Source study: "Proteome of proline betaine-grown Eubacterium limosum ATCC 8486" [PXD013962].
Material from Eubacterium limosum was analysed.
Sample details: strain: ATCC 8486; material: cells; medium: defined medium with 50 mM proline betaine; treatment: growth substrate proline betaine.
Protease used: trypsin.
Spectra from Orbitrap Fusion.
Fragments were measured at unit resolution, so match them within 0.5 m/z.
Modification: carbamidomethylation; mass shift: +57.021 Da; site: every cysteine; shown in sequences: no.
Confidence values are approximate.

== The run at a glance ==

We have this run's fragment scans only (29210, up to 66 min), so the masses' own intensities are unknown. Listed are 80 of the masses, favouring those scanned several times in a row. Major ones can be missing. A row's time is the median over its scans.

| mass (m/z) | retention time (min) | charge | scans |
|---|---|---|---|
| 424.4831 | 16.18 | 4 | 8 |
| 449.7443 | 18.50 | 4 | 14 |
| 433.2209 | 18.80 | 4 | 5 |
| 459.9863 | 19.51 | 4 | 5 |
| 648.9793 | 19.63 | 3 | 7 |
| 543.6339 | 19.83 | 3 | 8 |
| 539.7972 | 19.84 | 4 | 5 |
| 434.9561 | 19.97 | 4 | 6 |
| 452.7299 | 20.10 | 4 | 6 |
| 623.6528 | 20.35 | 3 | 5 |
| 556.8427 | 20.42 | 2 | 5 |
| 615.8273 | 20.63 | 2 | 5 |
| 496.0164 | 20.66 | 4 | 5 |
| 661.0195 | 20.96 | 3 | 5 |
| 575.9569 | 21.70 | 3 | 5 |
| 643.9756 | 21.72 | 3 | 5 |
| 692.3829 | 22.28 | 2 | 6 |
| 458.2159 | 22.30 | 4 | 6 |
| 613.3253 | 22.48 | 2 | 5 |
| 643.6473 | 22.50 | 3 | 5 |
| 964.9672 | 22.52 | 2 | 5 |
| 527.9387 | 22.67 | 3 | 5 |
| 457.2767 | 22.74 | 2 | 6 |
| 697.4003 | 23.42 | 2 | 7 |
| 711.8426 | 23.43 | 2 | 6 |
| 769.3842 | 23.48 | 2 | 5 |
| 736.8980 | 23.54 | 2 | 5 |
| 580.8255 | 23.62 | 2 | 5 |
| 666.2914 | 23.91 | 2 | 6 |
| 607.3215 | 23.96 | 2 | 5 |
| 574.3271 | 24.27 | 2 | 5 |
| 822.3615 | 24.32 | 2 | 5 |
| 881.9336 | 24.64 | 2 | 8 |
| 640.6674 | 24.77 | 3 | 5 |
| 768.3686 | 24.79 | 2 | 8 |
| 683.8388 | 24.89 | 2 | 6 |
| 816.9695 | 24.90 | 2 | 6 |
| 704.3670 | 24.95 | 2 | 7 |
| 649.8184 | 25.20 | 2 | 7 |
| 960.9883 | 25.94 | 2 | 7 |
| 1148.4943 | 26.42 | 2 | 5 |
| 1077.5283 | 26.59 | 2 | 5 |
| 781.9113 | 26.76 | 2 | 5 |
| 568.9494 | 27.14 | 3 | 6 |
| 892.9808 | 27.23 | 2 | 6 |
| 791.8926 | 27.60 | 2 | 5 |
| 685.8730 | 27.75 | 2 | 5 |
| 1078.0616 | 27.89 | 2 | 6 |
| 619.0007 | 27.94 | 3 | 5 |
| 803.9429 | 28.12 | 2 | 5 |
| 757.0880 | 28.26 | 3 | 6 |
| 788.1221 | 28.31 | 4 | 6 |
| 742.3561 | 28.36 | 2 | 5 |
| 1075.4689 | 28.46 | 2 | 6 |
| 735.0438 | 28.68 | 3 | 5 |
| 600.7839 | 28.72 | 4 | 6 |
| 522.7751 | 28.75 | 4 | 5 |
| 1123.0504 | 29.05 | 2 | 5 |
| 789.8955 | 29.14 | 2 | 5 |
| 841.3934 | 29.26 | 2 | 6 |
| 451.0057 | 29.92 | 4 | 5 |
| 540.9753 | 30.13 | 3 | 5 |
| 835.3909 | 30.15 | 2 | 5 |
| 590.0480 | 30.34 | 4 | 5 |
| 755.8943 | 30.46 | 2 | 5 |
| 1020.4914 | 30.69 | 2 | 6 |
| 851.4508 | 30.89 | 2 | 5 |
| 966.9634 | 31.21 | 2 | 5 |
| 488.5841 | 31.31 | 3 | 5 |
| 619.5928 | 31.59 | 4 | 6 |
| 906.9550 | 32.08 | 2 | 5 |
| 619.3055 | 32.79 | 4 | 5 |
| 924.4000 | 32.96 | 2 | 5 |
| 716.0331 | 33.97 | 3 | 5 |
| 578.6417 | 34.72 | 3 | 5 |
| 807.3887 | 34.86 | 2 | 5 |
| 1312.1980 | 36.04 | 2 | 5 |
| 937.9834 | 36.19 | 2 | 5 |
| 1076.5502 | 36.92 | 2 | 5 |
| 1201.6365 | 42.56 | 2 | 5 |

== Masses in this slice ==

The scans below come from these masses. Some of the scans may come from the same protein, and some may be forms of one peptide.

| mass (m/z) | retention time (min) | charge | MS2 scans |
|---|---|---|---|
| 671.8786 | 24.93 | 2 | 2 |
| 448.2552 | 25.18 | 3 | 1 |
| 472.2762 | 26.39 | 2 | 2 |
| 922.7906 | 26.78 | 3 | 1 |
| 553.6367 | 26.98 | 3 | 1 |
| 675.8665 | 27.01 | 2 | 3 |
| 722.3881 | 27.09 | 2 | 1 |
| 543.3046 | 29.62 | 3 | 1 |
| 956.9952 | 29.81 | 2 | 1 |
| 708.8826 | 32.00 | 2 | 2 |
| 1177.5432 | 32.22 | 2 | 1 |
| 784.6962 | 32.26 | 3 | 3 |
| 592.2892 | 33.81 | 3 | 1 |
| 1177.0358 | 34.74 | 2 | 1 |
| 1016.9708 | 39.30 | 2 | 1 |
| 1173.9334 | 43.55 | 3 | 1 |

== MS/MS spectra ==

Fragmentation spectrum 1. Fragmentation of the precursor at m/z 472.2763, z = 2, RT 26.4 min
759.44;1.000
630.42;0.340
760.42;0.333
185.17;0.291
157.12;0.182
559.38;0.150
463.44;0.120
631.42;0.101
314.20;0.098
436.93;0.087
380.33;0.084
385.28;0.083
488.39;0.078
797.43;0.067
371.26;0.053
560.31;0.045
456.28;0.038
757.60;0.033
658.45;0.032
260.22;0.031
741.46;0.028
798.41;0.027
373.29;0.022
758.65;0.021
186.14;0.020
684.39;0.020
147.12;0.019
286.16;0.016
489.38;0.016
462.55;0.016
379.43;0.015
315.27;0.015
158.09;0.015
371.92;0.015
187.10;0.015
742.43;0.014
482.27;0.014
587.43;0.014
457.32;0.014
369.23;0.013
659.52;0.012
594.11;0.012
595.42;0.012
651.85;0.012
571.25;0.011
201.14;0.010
Best candidate: ALEAADILK
Probability correct: 0.99
Also possible: none found
From: Transketolase (B2M23_06035, A0AAC9W2G8)
Annotation:
- 157.12: a2
- 185.17: b2
- 260.22: y2
- 314.20: b3
- 371.26: y7-H2O++
- 373.29: y3
- 380.33: y7++
- 385.28: b4
- 436.93: y8++
- 456.28: b5
- 457.32: b5 13C
- 463.44: precursor-H2O++
- 488.39: y4
- 489.38: y4 13C
- 559.38: y5
- 560.31: y5 13C
- 630.42: y6
- 631.42: y6 13C
- 741.46: y7-H2O
- 759.44: y7
- 760.42: y7 13C
- 797.43: b8
- 798.41: b8 13C

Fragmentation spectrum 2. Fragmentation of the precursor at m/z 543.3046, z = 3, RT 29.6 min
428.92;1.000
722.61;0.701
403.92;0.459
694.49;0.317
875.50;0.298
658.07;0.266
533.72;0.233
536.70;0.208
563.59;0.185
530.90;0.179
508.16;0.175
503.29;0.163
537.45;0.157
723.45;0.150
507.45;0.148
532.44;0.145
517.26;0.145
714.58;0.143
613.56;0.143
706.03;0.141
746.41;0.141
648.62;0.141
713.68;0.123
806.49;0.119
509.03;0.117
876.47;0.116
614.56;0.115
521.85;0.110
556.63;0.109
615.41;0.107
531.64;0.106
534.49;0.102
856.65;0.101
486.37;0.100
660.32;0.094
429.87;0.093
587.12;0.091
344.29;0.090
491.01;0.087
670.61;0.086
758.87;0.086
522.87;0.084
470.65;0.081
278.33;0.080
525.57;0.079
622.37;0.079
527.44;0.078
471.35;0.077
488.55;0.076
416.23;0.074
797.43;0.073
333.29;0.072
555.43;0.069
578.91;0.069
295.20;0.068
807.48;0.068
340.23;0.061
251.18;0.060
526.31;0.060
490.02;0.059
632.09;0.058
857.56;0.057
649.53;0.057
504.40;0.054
Best candidate: ALEAADILKAEGISAR
Probability correct: 0.99
Also possible: none found
From: Transketolase (B2M23_06035, A0AAC9W2G8)
Annotation:
- 333.29: y3
- 416.23: y8++
- 503.29: y5
- 504.40: y5 13C
- 537.45: precursor-H2O+++
- 563.59: b11++
- 587.12: y11++
- 622.37: y12++
- 648.62: b13++
- 658.07: y13++
- 722.61: y14++
- 797.43: b8

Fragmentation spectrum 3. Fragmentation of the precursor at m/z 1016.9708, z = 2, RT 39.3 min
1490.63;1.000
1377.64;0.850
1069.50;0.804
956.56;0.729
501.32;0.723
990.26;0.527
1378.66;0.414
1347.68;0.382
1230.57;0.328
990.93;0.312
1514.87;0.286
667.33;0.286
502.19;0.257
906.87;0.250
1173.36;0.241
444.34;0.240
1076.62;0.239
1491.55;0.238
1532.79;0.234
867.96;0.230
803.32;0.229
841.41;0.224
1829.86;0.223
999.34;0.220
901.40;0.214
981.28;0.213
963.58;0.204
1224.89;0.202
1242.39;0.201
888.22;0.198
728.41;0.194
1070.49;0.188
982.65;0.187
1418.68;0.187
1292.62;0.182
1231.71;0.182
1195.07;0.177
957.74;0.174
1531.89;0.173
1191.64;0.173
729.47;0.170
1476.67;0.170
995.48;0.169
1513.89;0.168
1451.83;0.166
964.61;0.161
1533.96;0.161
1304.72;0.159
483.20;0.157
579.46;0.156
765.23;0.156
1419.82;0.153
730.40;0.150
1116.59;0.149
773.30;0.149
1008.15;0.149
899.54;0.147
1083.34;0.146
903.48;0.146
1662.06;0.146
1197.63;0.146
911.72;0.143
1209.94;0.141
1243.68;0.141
Best candidate: LDTNVIFDEDYEFEVGK
Probability correct: 0.90
Also possible: none found
From: Transketolase (B2M23_06035, A0AAC9W2G8)
Annotation:
- 444.34: b4
- 579.46: y5
- 901.40: b8-NH3
- 1008.15: precursor-H2O++
- 1230.57: y10
- 1231.71: y10 13C
- 1377.64: y11
- 1378.66: y11 13C
- 1490.63: y12
- 1491.55: y12 13C
- 1829.86: b15

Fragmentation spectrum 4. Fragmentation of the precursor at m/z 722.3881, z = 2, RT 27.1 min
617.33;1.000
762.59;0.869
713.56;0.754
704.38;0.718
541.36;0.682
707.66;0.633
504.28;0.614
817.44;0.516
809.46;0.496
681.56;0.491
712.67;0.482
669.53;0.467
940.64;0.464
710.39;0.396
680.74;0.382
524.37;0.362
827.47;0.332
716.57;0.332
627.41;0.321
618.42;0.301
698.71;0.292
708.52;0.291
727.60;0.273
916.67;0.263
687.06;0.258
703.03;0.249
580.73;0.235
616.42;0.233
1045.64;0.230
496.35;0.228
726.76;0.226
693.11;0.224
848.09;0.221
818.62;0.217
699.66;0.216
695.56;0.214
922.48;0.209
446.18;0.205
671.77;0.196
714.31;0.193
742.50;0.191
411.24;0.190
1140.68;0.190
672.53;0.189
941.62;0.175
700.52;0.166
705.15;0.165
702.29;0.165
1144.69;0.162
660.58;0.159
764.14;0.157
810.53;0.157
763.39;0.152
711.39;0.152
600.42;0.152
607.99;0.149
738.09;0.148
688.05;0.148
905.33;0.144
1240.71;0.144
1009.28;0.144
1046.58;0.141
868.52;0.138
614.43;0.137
Best candidate: unidentified

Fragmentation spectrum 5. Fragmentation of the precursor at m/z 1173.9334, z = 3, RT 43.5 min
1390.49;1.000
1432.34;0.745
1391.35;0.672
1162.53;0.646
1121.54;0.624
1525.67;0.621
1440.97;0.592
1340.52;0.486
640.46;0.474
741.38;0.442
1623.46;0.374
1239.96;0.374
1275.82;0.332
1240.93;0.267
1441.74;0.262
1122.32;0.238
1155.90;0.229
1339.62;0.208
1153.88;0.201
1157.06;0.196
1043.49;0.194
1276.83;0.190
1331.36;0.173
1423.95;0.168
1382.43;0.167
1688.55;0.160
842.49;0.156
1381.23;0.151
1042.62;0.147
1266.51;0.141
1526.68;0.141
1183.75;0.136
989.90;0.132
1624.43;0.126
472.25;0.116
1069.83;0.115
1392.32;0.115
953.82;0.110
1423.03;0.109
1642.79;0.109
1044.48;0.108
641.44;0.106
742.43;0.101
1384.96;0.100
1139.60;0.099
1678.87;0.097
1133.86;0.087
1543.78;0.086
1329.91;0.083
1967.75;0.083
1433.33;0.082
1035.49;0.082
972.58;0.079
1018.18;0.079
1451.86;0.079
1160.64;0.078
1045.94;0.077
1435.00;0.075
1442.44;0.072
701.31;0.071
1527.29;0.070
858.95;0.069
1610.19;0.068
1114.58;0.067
Best candidate: ETGAIVTAEEHSIIGGLAGAVCEVLAETTPAPVEK
Probability correct: 0.90
Also possible: none found
From: Transketolase (B2M23_06035, A0AAC9W2G8)
Annotation:
- 472.25: b5 or y4
- 640.46: y6
- 641.44: y6 13C
- 741.38: y7
- 742.43: y7 13C
- 842.49: y8
- 1035.49: y21++
- 1042.62: y10
- 1133.86: b23++
- 1155.90: y11
- 1157.06: y11 13C
- 1239.96: b25++
- 1266.51: b26-H2O++
- 1339.62: b27++
- 1390.49: b28++
- 1440.97: b29++
- 1451.86: b14
- 1543.78: y14
- 1642.79: y15
- 1678.87: b17

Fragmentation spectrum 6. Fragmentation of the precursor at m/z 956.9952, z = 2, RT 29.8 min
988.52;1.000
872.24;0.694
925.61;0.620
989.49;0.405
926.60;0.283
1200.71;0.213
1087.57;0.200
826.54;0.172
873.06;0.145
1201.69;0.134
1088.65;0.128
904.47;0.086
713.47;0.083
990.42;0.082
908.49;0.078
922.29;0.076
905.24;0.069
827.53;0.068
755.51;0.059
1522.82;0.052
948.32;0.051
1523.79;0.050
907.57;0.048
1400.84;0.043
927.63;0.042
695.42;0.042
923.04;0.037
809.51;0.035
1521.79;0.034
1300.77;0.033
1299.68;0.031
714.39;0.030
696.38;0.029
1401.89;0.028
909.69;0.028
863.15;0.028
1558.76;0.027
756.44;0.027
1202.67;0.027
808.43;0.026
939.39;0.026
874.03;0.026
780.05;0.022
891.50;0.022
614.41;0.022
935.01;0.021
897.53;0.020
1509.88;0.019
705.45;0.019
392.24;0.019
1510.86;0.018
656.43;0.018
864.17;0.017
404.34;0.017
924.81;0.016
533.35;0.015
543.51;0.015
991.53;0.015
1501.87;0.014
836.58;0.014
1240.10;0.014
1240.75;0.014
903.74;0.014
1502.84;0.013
Best candidate: AVPNMTVLVPADATETQR
Probability correct: 0.99
Also possible: none found
From: Transketolase (B2M23_06035, A0AAC9W2G8)
Annotation:
- 404.34: y3
- 533.35: y4
- 614.41: b6
- 695.42: b7-H2O
- 705.45: y6
- 713.47: b7
- 714.39: b7 13C
- 808.43: b8-H2O
- 809.51: b8-NH3
- 826.54: b8
- 827.53: b8 13C
- 872.24: y16++
- 891.50: y8
- 897.53: a9
- 907.57: b9-H2O
- 908.49: b9-NH3
- 909.69: b9-NH3 13C
- 925.61: b9
- 926.60: b9 13C
- 988.52: y9
- 989.49: y9 13C
- 1087.57: y10
- 1088.65: y10 13C
- 1200.71: y11
- 1201.69: y11 13C
- 1299.68: y12
- 1400.84: y13
- 1401.89: y13 13C
- 1509.88: b15
- 1510.86: b15 13C

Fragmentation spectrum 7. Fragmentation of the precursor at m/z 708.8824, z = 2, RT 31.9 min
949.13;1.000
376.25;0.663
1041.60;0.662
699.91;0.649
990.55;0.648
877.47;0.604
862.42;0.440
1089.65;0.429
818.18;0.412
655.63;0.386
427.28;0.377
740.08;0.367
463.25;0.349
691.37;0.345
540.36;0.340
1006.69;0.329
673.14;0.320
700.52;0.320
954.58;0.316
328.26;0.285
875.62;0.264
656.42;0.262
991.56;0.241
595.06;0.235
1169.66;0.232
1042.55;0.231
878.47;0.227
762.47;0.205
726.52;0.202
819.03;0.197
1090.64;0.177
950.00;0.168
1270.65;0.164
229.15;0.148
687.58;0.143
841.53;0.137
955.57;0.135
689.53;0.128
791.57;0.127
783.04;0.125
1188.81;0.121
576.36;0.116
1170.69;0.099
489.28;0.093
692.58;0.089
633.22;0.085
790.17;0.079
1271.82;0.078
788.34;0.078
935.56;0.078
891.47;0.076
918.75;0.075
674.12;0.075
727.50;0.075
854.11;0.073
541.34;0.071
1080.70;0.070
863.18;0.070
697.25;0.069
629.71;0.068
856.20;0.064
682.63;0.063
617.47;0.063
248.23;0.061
Best candidate: DIVVLDADLSGATK
Probability correct: 0.99
Also possible: none found
From: Transketolase (B2M23_06035, A0AAC9W2G8)
Annotation:
- 229.15: b2
- 248.23: y2
- 328.26: b3
- 376.25: y4
- 427.28: b4
- 463.25: y5
- 540.36: b5
- 541.34: b5 13C
- 576.36: y6
- 595.06: y12++
- 691.37: y7
- 699.91: precursor-H2O++
- 726.52: b7
- 727.50: b7 13C
- 762.47: y8
- 841.53: b8
- 877.47: y9
- 878.47: y9 13C
- 954.58: b9
- 955.57: b9 13C
- 990.55: y10
- 991.56: y10 13C
- 1041.60: b10
- 1042.55: b10 13C
- 1080.70: b11-H2O
- 1089.65: y11
- 1090.64: y11 13C
- 1169.66: b12
- 1188.81: y12
- 1270.65: b13
- 1271.82: b13 13C

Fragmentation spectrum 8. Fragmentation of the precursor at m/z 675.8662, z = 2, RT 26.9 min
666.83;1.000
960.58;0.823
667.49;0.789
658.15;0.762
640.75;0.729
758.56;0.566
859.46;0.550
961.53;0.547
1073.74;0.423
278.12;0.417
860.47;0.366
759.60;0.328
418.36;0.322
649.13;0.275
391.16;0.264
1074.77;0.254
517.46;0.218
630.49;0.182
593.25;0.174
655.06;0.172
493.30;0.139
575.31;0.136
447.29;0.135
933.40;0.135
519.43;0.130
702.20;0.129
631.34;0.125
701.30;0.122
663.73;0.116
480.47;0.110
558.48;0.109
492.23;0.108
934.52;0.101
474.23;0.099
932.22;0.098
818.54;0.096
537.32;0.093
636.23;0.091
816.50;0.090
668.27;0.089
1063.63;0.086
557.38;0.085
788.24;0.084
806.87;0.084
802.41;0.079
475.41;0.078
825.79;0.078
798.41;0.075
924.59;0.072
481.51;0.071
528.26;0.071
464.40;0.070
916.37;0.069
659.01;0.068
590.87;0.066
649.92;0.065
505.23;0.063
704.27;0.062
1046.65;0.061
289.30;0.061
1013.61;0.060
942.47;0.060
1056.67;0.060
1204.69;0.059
Best candidate: YNLTTGAIVEAAK
Probability correct: 0.99
Also possible: none found
From: Transketolase (B2M23_06035, A0AAC9W2G8)
Annotation:
- 278.12: b2
- 289.30: y3
- 391.16: b3
- 418.36: y4
- 464.40: a4
- 474.23: b4-H2O
- 492.23: b4
- 517.46: y5
- 537.32: y11++
- 575.31: b5-H2O
- 593.25: b5
- 630.49: y6
- 666.83: precursor-H2O++
- 701.30: y7
- 704.27: b7-NH3
- 758.56: y8
- 759.60: y8 13C
- 816.50: b8-H2O
- 859.46: y9
- 860.47: y9 13C
- 916.37: b9-NH3
- 933.40: b9
- 934.52: b9 13C
- 942.47: y10-H2O
- 960.58: y10
- 961.53: y10 13C
- 1056.67: y11-NH3
- 1073.74: y11
- 1074.77: y11 13C
- 1204.69: b12

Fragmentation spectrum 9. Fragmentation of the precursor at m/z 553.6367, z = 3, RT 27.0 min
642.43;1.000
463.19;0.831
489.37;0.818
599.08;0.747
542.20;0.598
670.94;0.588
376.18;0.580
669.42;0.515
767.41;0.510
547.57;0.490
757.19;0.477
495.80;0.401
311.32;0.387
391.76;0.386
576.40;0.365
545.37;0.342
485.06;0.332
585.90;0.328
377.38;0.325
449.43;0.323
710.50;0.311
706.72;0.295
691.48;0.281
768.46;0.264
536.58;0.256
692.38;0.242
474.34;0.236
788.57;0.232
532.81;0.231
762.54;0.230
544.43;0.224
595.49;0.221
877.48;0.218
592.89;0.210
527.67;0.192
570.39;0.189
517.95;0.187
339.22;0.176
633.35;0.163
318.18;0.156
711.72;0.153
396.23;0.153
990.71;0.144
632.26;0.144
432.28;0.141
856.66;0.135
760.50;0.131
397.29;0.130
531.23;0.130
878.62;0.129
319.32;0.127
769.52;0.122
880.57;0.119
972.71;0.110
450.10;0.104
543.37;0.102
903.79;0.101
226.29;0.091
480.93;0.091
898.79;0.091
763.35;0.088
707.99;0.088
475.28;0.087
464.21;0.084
Compared with scan 7, this peptide measures about 242.14 Da heavier. Shared peaks include scan 7's y4, y5, y6, y7, y8, y9 and y10. Moved by the same mass: scan 7's b3 to 570.39 (b5 here), b4 to 669.42 (b6 here).
Best candidate: NKDIVVLDADLSGATK
Probability correct: 0.99
Also possible: none found
From: Transketolase (B2M23_06035, A0AAC9W2G8)
Annotation:
- 376.18: y4
- 391.76: b7++
- 449.43: b8++
- 463.19: y5
- 464.21: y5 13C
- 485.06: b9++
- 495.80: y10++
- 542.20: b10++
- 545.37: y11++
- 570.39: b5
- 576.40: y6
- 599.08: b11++
- 642.43: b12++
- 669.42: b6
- 670.94: b13++
- 691.48: y7
- 706.72: b14++
- 757.19: b15++
- 762.54: y8
- 763.35: y8 13C
- 877.48: y9
- 878.62: y9 13C
- 990.71: y10

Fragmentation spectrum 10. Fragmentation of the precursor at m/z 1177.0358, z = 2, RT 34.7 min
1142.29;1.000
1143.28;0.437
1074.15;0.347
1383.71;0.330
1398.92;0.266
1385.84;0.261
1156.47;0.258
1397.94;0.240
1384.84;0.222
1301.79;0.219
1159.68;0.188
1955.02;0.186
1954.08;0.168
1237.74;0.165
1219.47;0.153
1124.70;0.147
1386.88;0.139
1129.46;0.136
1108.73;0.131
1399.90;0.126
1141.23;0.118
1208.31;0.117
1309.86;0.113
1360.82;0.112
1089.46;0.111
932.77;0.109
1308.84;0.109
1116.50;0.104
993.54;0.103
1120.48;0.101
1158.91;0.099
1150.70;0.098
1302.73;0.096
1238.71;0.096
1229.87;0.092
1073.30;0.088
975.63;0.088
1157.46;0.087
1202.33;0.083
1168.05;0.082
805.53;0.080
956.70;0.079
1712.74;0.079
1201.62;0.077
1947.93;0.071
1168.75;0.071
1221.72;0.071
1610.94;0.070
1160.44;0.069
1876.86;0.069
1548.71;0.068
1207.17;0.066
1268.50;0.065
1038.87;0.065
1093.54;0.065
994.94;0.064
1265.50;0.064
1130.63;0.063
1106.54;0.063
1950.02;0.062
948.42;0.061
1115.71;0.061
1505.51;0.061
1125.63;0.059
Best candidate: HFN(deam)AGIAECDLMGMSAGLATTGK
Probability correct: 0.80
Also possible: something else 0.20
From: Transketolase (B2M23_06035, A0AAC9W2G8), if the peptide is right
Annotation:
- 805.53: y9
- 975.63: y11-H2O
- 993.54: y11
- 1106.54: y12-H2O
- 1108.73: y22++
- 1116.50: b10
- 1124.70: y12
- 1125.63: y12 13C
- 1168.05: precursor-H2O++
- 1201.62: a11
- 1229.87: b11
- 1237.74: y13
- 1238.71: y13 13C
- 1360.82: b12
- 1548.71: b14
- 1712.74: y17
- 1876.86: b18
- 1947.93: b19
- 1954.08: y20
- 1955.02: y20 13C

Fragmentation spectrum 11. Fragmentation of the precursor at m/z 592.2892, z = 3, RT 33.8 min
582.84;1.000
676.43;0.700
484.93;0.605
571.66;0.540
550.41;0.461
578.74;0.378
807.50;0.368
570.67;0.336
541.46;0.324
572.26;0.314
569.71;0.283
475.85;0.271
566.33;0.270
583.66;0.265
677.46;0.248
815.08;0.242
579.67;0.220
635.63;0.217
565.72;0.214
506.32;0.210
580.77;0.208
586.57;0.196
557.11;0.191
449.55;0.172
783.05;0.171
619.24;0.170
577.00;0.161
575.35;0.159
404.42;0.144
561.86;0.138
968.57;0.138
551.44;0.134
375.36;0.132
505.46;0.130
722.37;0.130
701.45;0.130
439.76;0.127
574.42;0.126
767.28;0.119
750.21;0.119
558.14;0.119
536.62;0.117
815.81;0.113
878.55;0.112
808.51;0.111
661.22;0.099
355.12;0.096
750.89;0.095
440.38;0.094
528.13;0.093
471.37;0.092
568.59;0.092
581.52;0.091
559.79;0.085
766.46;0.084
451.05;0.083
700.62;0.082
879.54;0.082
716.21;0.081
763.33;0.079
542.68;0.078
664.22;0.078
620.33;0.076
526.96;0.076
Best candidate: EGHDLTIMAMGLMVEK
Probability correct: 0.99
Also possible: none found
From: Transketolase (B2M23_06035, A0AAC9W2G8)
Annotation:
- 375.36: y3
- 439.76: y8++
- 449.55: b8++
- 484.93: b9++
- 505.46: y9++
- 506.32: y4
- 541.46: b10-H2O++
- 550.41: b10++
- 561.86: y10++
- 578.74: b11++
- 586.57: precursor-H2O+++
- 619.24: y5
- 620.33: y5 13C
- 635.63: b12++
- 676.43: y6
- 677.46: y6 13C
- 766.46: b7
- 807.50: y7
- 808.51: y7 13C
- 878.55: y8
- 968.57: b9

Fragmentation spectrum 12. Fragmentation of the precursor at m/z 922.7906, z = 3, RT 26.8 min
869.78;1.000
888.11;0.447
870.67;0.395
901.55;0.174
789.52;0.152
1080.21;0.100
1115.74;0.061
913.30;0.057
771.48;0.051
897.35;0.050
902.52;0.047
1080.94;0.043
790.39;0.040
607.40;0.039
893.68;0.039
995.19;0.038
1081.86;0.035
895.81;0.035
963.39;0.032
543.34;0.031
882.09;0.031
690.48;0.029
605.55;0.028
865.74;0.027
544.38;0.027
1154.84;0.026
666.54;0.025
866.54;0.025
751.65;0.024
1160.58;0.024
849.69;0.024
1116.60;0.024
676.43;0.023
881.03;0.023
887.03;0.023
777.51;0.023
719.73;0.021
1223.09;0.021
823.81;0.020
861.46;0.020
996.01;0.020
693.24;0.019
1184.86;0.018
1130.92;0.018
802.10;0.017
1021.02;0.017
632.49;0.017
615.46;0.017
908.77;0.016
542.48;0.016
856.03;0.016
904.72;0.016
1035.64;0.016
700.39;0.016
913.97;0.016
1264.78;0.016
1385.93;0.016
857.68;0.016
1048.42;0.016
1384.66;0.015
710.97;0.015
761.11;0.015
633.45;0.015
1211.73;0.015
Best candidate: IALTHAGISVGEDGGSHQSVEDVALM(ox)R isolated at M+1
Probability correct: 0.90
Also possible: none found
From: Transketolase (B2M23_06035, A0AAC9W2G8)
Annotation:
- 605.55: y5
- 607.40: b6
- 751.65: y14++
- 777.51: b8
- 995.19: y19++
- 1080.21: y21++
- 1115.74: y22++

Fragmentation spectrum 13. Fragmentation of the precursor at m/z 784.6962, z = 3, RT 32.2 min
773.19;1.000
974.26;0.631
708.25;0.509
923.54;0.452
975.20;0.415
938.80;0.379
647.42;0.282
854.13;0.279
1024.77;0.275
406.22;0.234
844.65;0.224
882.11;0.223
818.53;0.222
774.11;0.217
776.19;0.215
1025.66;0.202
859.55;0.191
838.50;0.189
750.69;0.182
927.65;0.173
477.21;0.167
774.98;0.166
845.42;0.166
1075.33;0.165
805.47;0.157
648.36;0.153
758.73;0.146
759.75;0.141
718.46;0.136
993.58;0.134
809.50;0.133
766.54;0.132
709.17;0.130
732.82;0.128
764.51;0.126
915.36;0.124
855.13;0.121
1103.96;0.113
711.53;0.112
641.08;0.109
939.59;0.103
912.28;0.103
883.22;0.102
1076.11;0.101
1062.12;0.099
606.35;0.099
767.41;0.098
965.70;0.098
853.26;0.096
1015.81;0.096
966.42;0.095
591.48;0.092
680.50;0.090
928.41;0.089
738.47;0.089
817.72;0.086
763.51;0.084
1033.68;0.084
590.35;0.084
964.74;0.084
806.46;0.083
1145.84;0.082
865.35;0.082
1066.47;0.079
Best candidate: HFNAGIAECDLMGMSAGLATTGK
Probability correct: 0.99
Also possible: none found
From: Transketolase (B2M23_06035, A0AAC9W2G8)
Annotation:
- 406.22: y4
- 477.21: y5
- 590.35: y6
- 647.42: y7
- 648.36: y7 13C
- 680.50: b12++
- 718.46: y8
- 805.47: y9
- 806.46: y9 13C
- 882.11: b17++
- 938.80: b18++
- 974.26: b19++
- 993.58: y11
- 1024.77: b20++
- 1075.33: b21++

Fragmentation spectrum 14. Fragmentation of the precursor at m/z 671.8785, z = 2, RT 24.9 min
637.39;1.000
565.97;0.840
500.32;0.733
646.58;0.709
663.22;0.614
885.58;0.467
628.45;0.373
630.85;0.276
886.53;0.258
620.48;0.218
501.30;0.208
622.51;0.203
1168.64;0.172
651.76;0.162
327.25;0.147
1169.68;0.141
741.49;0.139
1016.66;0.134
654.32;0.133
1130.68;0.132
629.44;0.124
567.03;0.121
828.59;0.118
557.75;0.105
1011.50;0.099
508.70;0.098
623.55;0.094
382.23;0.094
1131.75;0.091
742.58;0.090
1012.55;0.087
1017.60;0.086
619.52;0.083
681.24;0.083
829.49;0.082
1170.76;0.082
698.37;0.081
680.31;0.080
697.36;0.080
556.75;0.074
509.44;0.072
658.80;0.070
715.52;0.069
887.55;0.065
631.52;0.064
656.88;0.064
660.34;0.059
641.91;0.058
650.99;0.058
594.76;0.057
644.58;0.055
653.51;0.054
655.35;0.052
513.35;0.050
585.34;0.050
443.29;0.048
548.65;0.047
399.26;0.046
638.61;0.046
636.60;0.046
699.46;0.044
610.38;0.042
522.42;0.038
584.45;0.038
Best candidate: VLNMGSIKPIDR
Probability correct: 0.99
Also possible: none found
From: Transketolase (B2M23_06035, A0AAC9W2G8)
Annotation:
- 327.25: b3
- 443.29: y8++
- 500.32: y4
- 501.30: y4 13C
- 565.97: y10++
- 584.45: b6-H2O
- 585.34: b6-NH3
- 610.38: y5-H2O
- 622.51: y11++
- 628.45: y5
- 629.44: y5 13C
- 663.22: precursor-H2O++
- 697.36: b7-H2O
- 698.37: b7-NH3
- 699.46: b7-NH3 13C
- 715.52: b7
- 741.49: y6
- 828.59: y7
- 885.58: y8
- 886.53: y8 13C
- 1016.66: y9
- 1017.60: y9 13C
- 1130.68: y10
- 1131.75: y10 13C
- 1168.64: b11
- 1169.68: b11 13C

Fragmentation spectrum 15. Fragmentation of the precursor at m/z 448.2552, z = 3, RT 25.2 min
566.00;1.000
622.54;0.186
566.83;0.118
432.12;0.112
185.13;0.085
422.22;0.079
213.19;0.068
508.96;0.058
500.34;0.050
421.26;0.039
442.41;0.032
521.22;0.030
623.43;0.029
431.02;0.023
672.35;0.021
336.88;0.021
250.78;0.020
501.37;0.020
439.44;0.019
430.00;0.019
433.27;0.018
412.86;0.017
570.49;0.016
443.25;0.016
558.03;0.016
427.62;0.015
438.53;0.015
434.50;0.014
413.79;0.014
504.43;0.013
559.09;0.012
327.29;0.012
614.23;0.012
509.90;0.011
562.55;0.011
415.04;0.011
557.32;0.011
Same neutral mass as scan 14, at another charge and at about the same time. Shared peaks include scan 14's y4, y10++ and y11++.
Best candidate: VLNMGSIKPIDR
Probability correct: 0.99
Also possible: none found
From: Transketolase (B2M23_06035, A0AAC9W2G8)
Annotation:
- 185.13: a2
- 213.19: b2
- 250.78: y4++
- 422.22: b8++
- 442.41: precursor-H2O+++
- 500.34: y4
- 501.37: y4 13C
- 508.96: y9++
- 566.00: y10++
- 622.54: y11++

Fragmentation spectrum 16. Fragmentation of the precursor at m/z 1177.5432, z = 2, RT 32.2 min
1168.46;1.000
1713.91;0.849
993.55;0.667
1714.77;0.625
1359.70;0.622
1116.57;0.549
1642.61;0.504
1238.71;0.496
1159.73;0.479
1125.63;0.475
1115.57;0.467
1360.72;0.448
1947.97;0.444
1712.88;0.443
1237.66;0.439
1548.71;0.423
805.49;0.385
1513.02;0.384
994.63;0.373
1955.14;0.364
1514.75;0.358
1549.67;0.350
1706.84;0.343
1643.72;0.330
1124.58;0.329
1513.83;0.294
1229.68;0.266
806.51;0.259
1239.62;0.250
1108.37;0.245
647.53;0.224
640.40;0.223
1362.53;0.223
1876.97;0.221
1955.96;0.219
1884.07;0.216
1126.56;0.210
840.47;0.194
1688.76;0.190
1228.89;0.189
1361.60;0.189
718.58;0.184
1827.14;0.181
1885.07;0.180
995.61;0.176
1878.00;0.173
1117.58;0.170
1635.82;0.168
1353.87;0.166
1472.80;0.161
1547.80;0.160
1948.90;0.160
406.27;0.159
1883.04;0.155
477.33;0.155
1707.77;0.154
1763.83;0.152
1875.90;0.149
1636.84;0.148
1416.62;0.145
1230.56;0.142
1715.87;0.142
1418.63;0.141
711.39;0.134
Best candidate: HFNAGIAECDLMGMSAGLATTGK isolated at M+2
Probability correct: 0.99
Also possible: none found
From: Transketolase (B2M23_06035, A0AAC9W2G8)
Annotation:
- 406.27: y4
- 477.33: y5
- 640.40: b6
- 647.53: y7
- 711.39: b7
- 718.58: y8
- 805.49: y9
- 806.51: y9 13C
- 840.47: b8
- 993.55: y11
- 994.63: y11 13C
- 1108.37: y22++
- 1115.57: b10
- 1124.58: y12
- 1237.66: y13
- 1359.70: b12
- 1360.72: b12 13C
- 1416.62: b13
- 1547.80: b14
- 1688.76: b16-NH3
- 1712.88: y17
- 1875.90: b18
- 1883.04: y19
- 1884.07: y19 13C

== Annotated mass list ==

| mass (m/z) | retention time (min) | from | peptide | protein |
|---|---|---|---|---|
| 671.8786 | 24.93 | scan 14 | VLNMGSIKPIDR | Transketolase (A0AAC9W2G8) |
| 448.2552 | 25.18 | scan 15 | VLNMGSIKPIDR | Transketolase (A0AAC9W2G8) |
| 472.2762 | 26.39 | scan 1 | ALEAADILK | Transketolase (A0AAC9W2G8) |
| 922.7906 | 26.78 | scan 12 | IALTHAGISVGEDGGSHQSVEDVALM(ox)R isolated at M+1 | Transketolase (A0AAC9W2G8) |
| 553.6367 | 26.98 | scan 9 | NKDIVVLDADLSGATK | Transketolase (A0AAC9W2G8) |
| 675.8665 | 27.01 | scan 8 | YNLTTGAIVEAAK | Transketolase (A0AAC9W2G8) |
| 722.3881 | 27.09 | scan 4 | not assigned | - |
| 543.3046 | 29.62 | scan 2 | ALEAADILKAEGISAR | Transketolase (A0AAC9W2G8) |
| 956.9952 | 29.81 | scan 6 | AVPNMTVLVPADATETQR | Transketolase (A0AAC9W2G8) |
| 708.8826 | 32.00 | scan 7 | DIVVLDADLSGATK | Transketolase (A0AAC9W2G8) |
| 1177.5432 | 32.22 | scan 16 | HFNAGIAECDLMGMSAGLATTGK isolated at M+2 | Transketolase (A0AAC9W2G8) |
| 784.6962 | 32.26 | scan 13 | HFNAGIAECDLMGMSAGLATTGK | Transketolase (A0AAC9W2G8) |
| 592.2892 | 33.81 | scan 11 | EGHDLTIMAMGLMVEK | Transketolase (A0AAC9W2G8) |
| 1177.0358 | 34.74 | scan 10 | HFN(deam)AGIAECDLMGMSAGLATTGK (uncertain) | Transketolase (A0AAC9W2G8), if the peptide is right |
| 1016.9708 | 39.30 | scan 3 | LDTNVIFDEDYEFEVGK | Transketolase (A0AAC9W2G8) |
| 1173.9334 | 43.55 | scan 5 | ETGAIVTAEEHSIIGGLAGAVCEVLAETTPAPVEK | Transketolase (A0AAC9W2G8) |

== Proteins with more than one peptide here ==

- Scans 1, 2, 3, 5, 6, 7, 8, 9, 11, 12, 13, 14, 15 and 16: 12 peptides of Transketolase (B2M23_06035, A0AAC9W2G8). These scans cover residues 21-36, 48-70, 102-146, 165-181, 187-230, 239-273 and 293-305 of its 313 residues. Scan 10 may belong here too.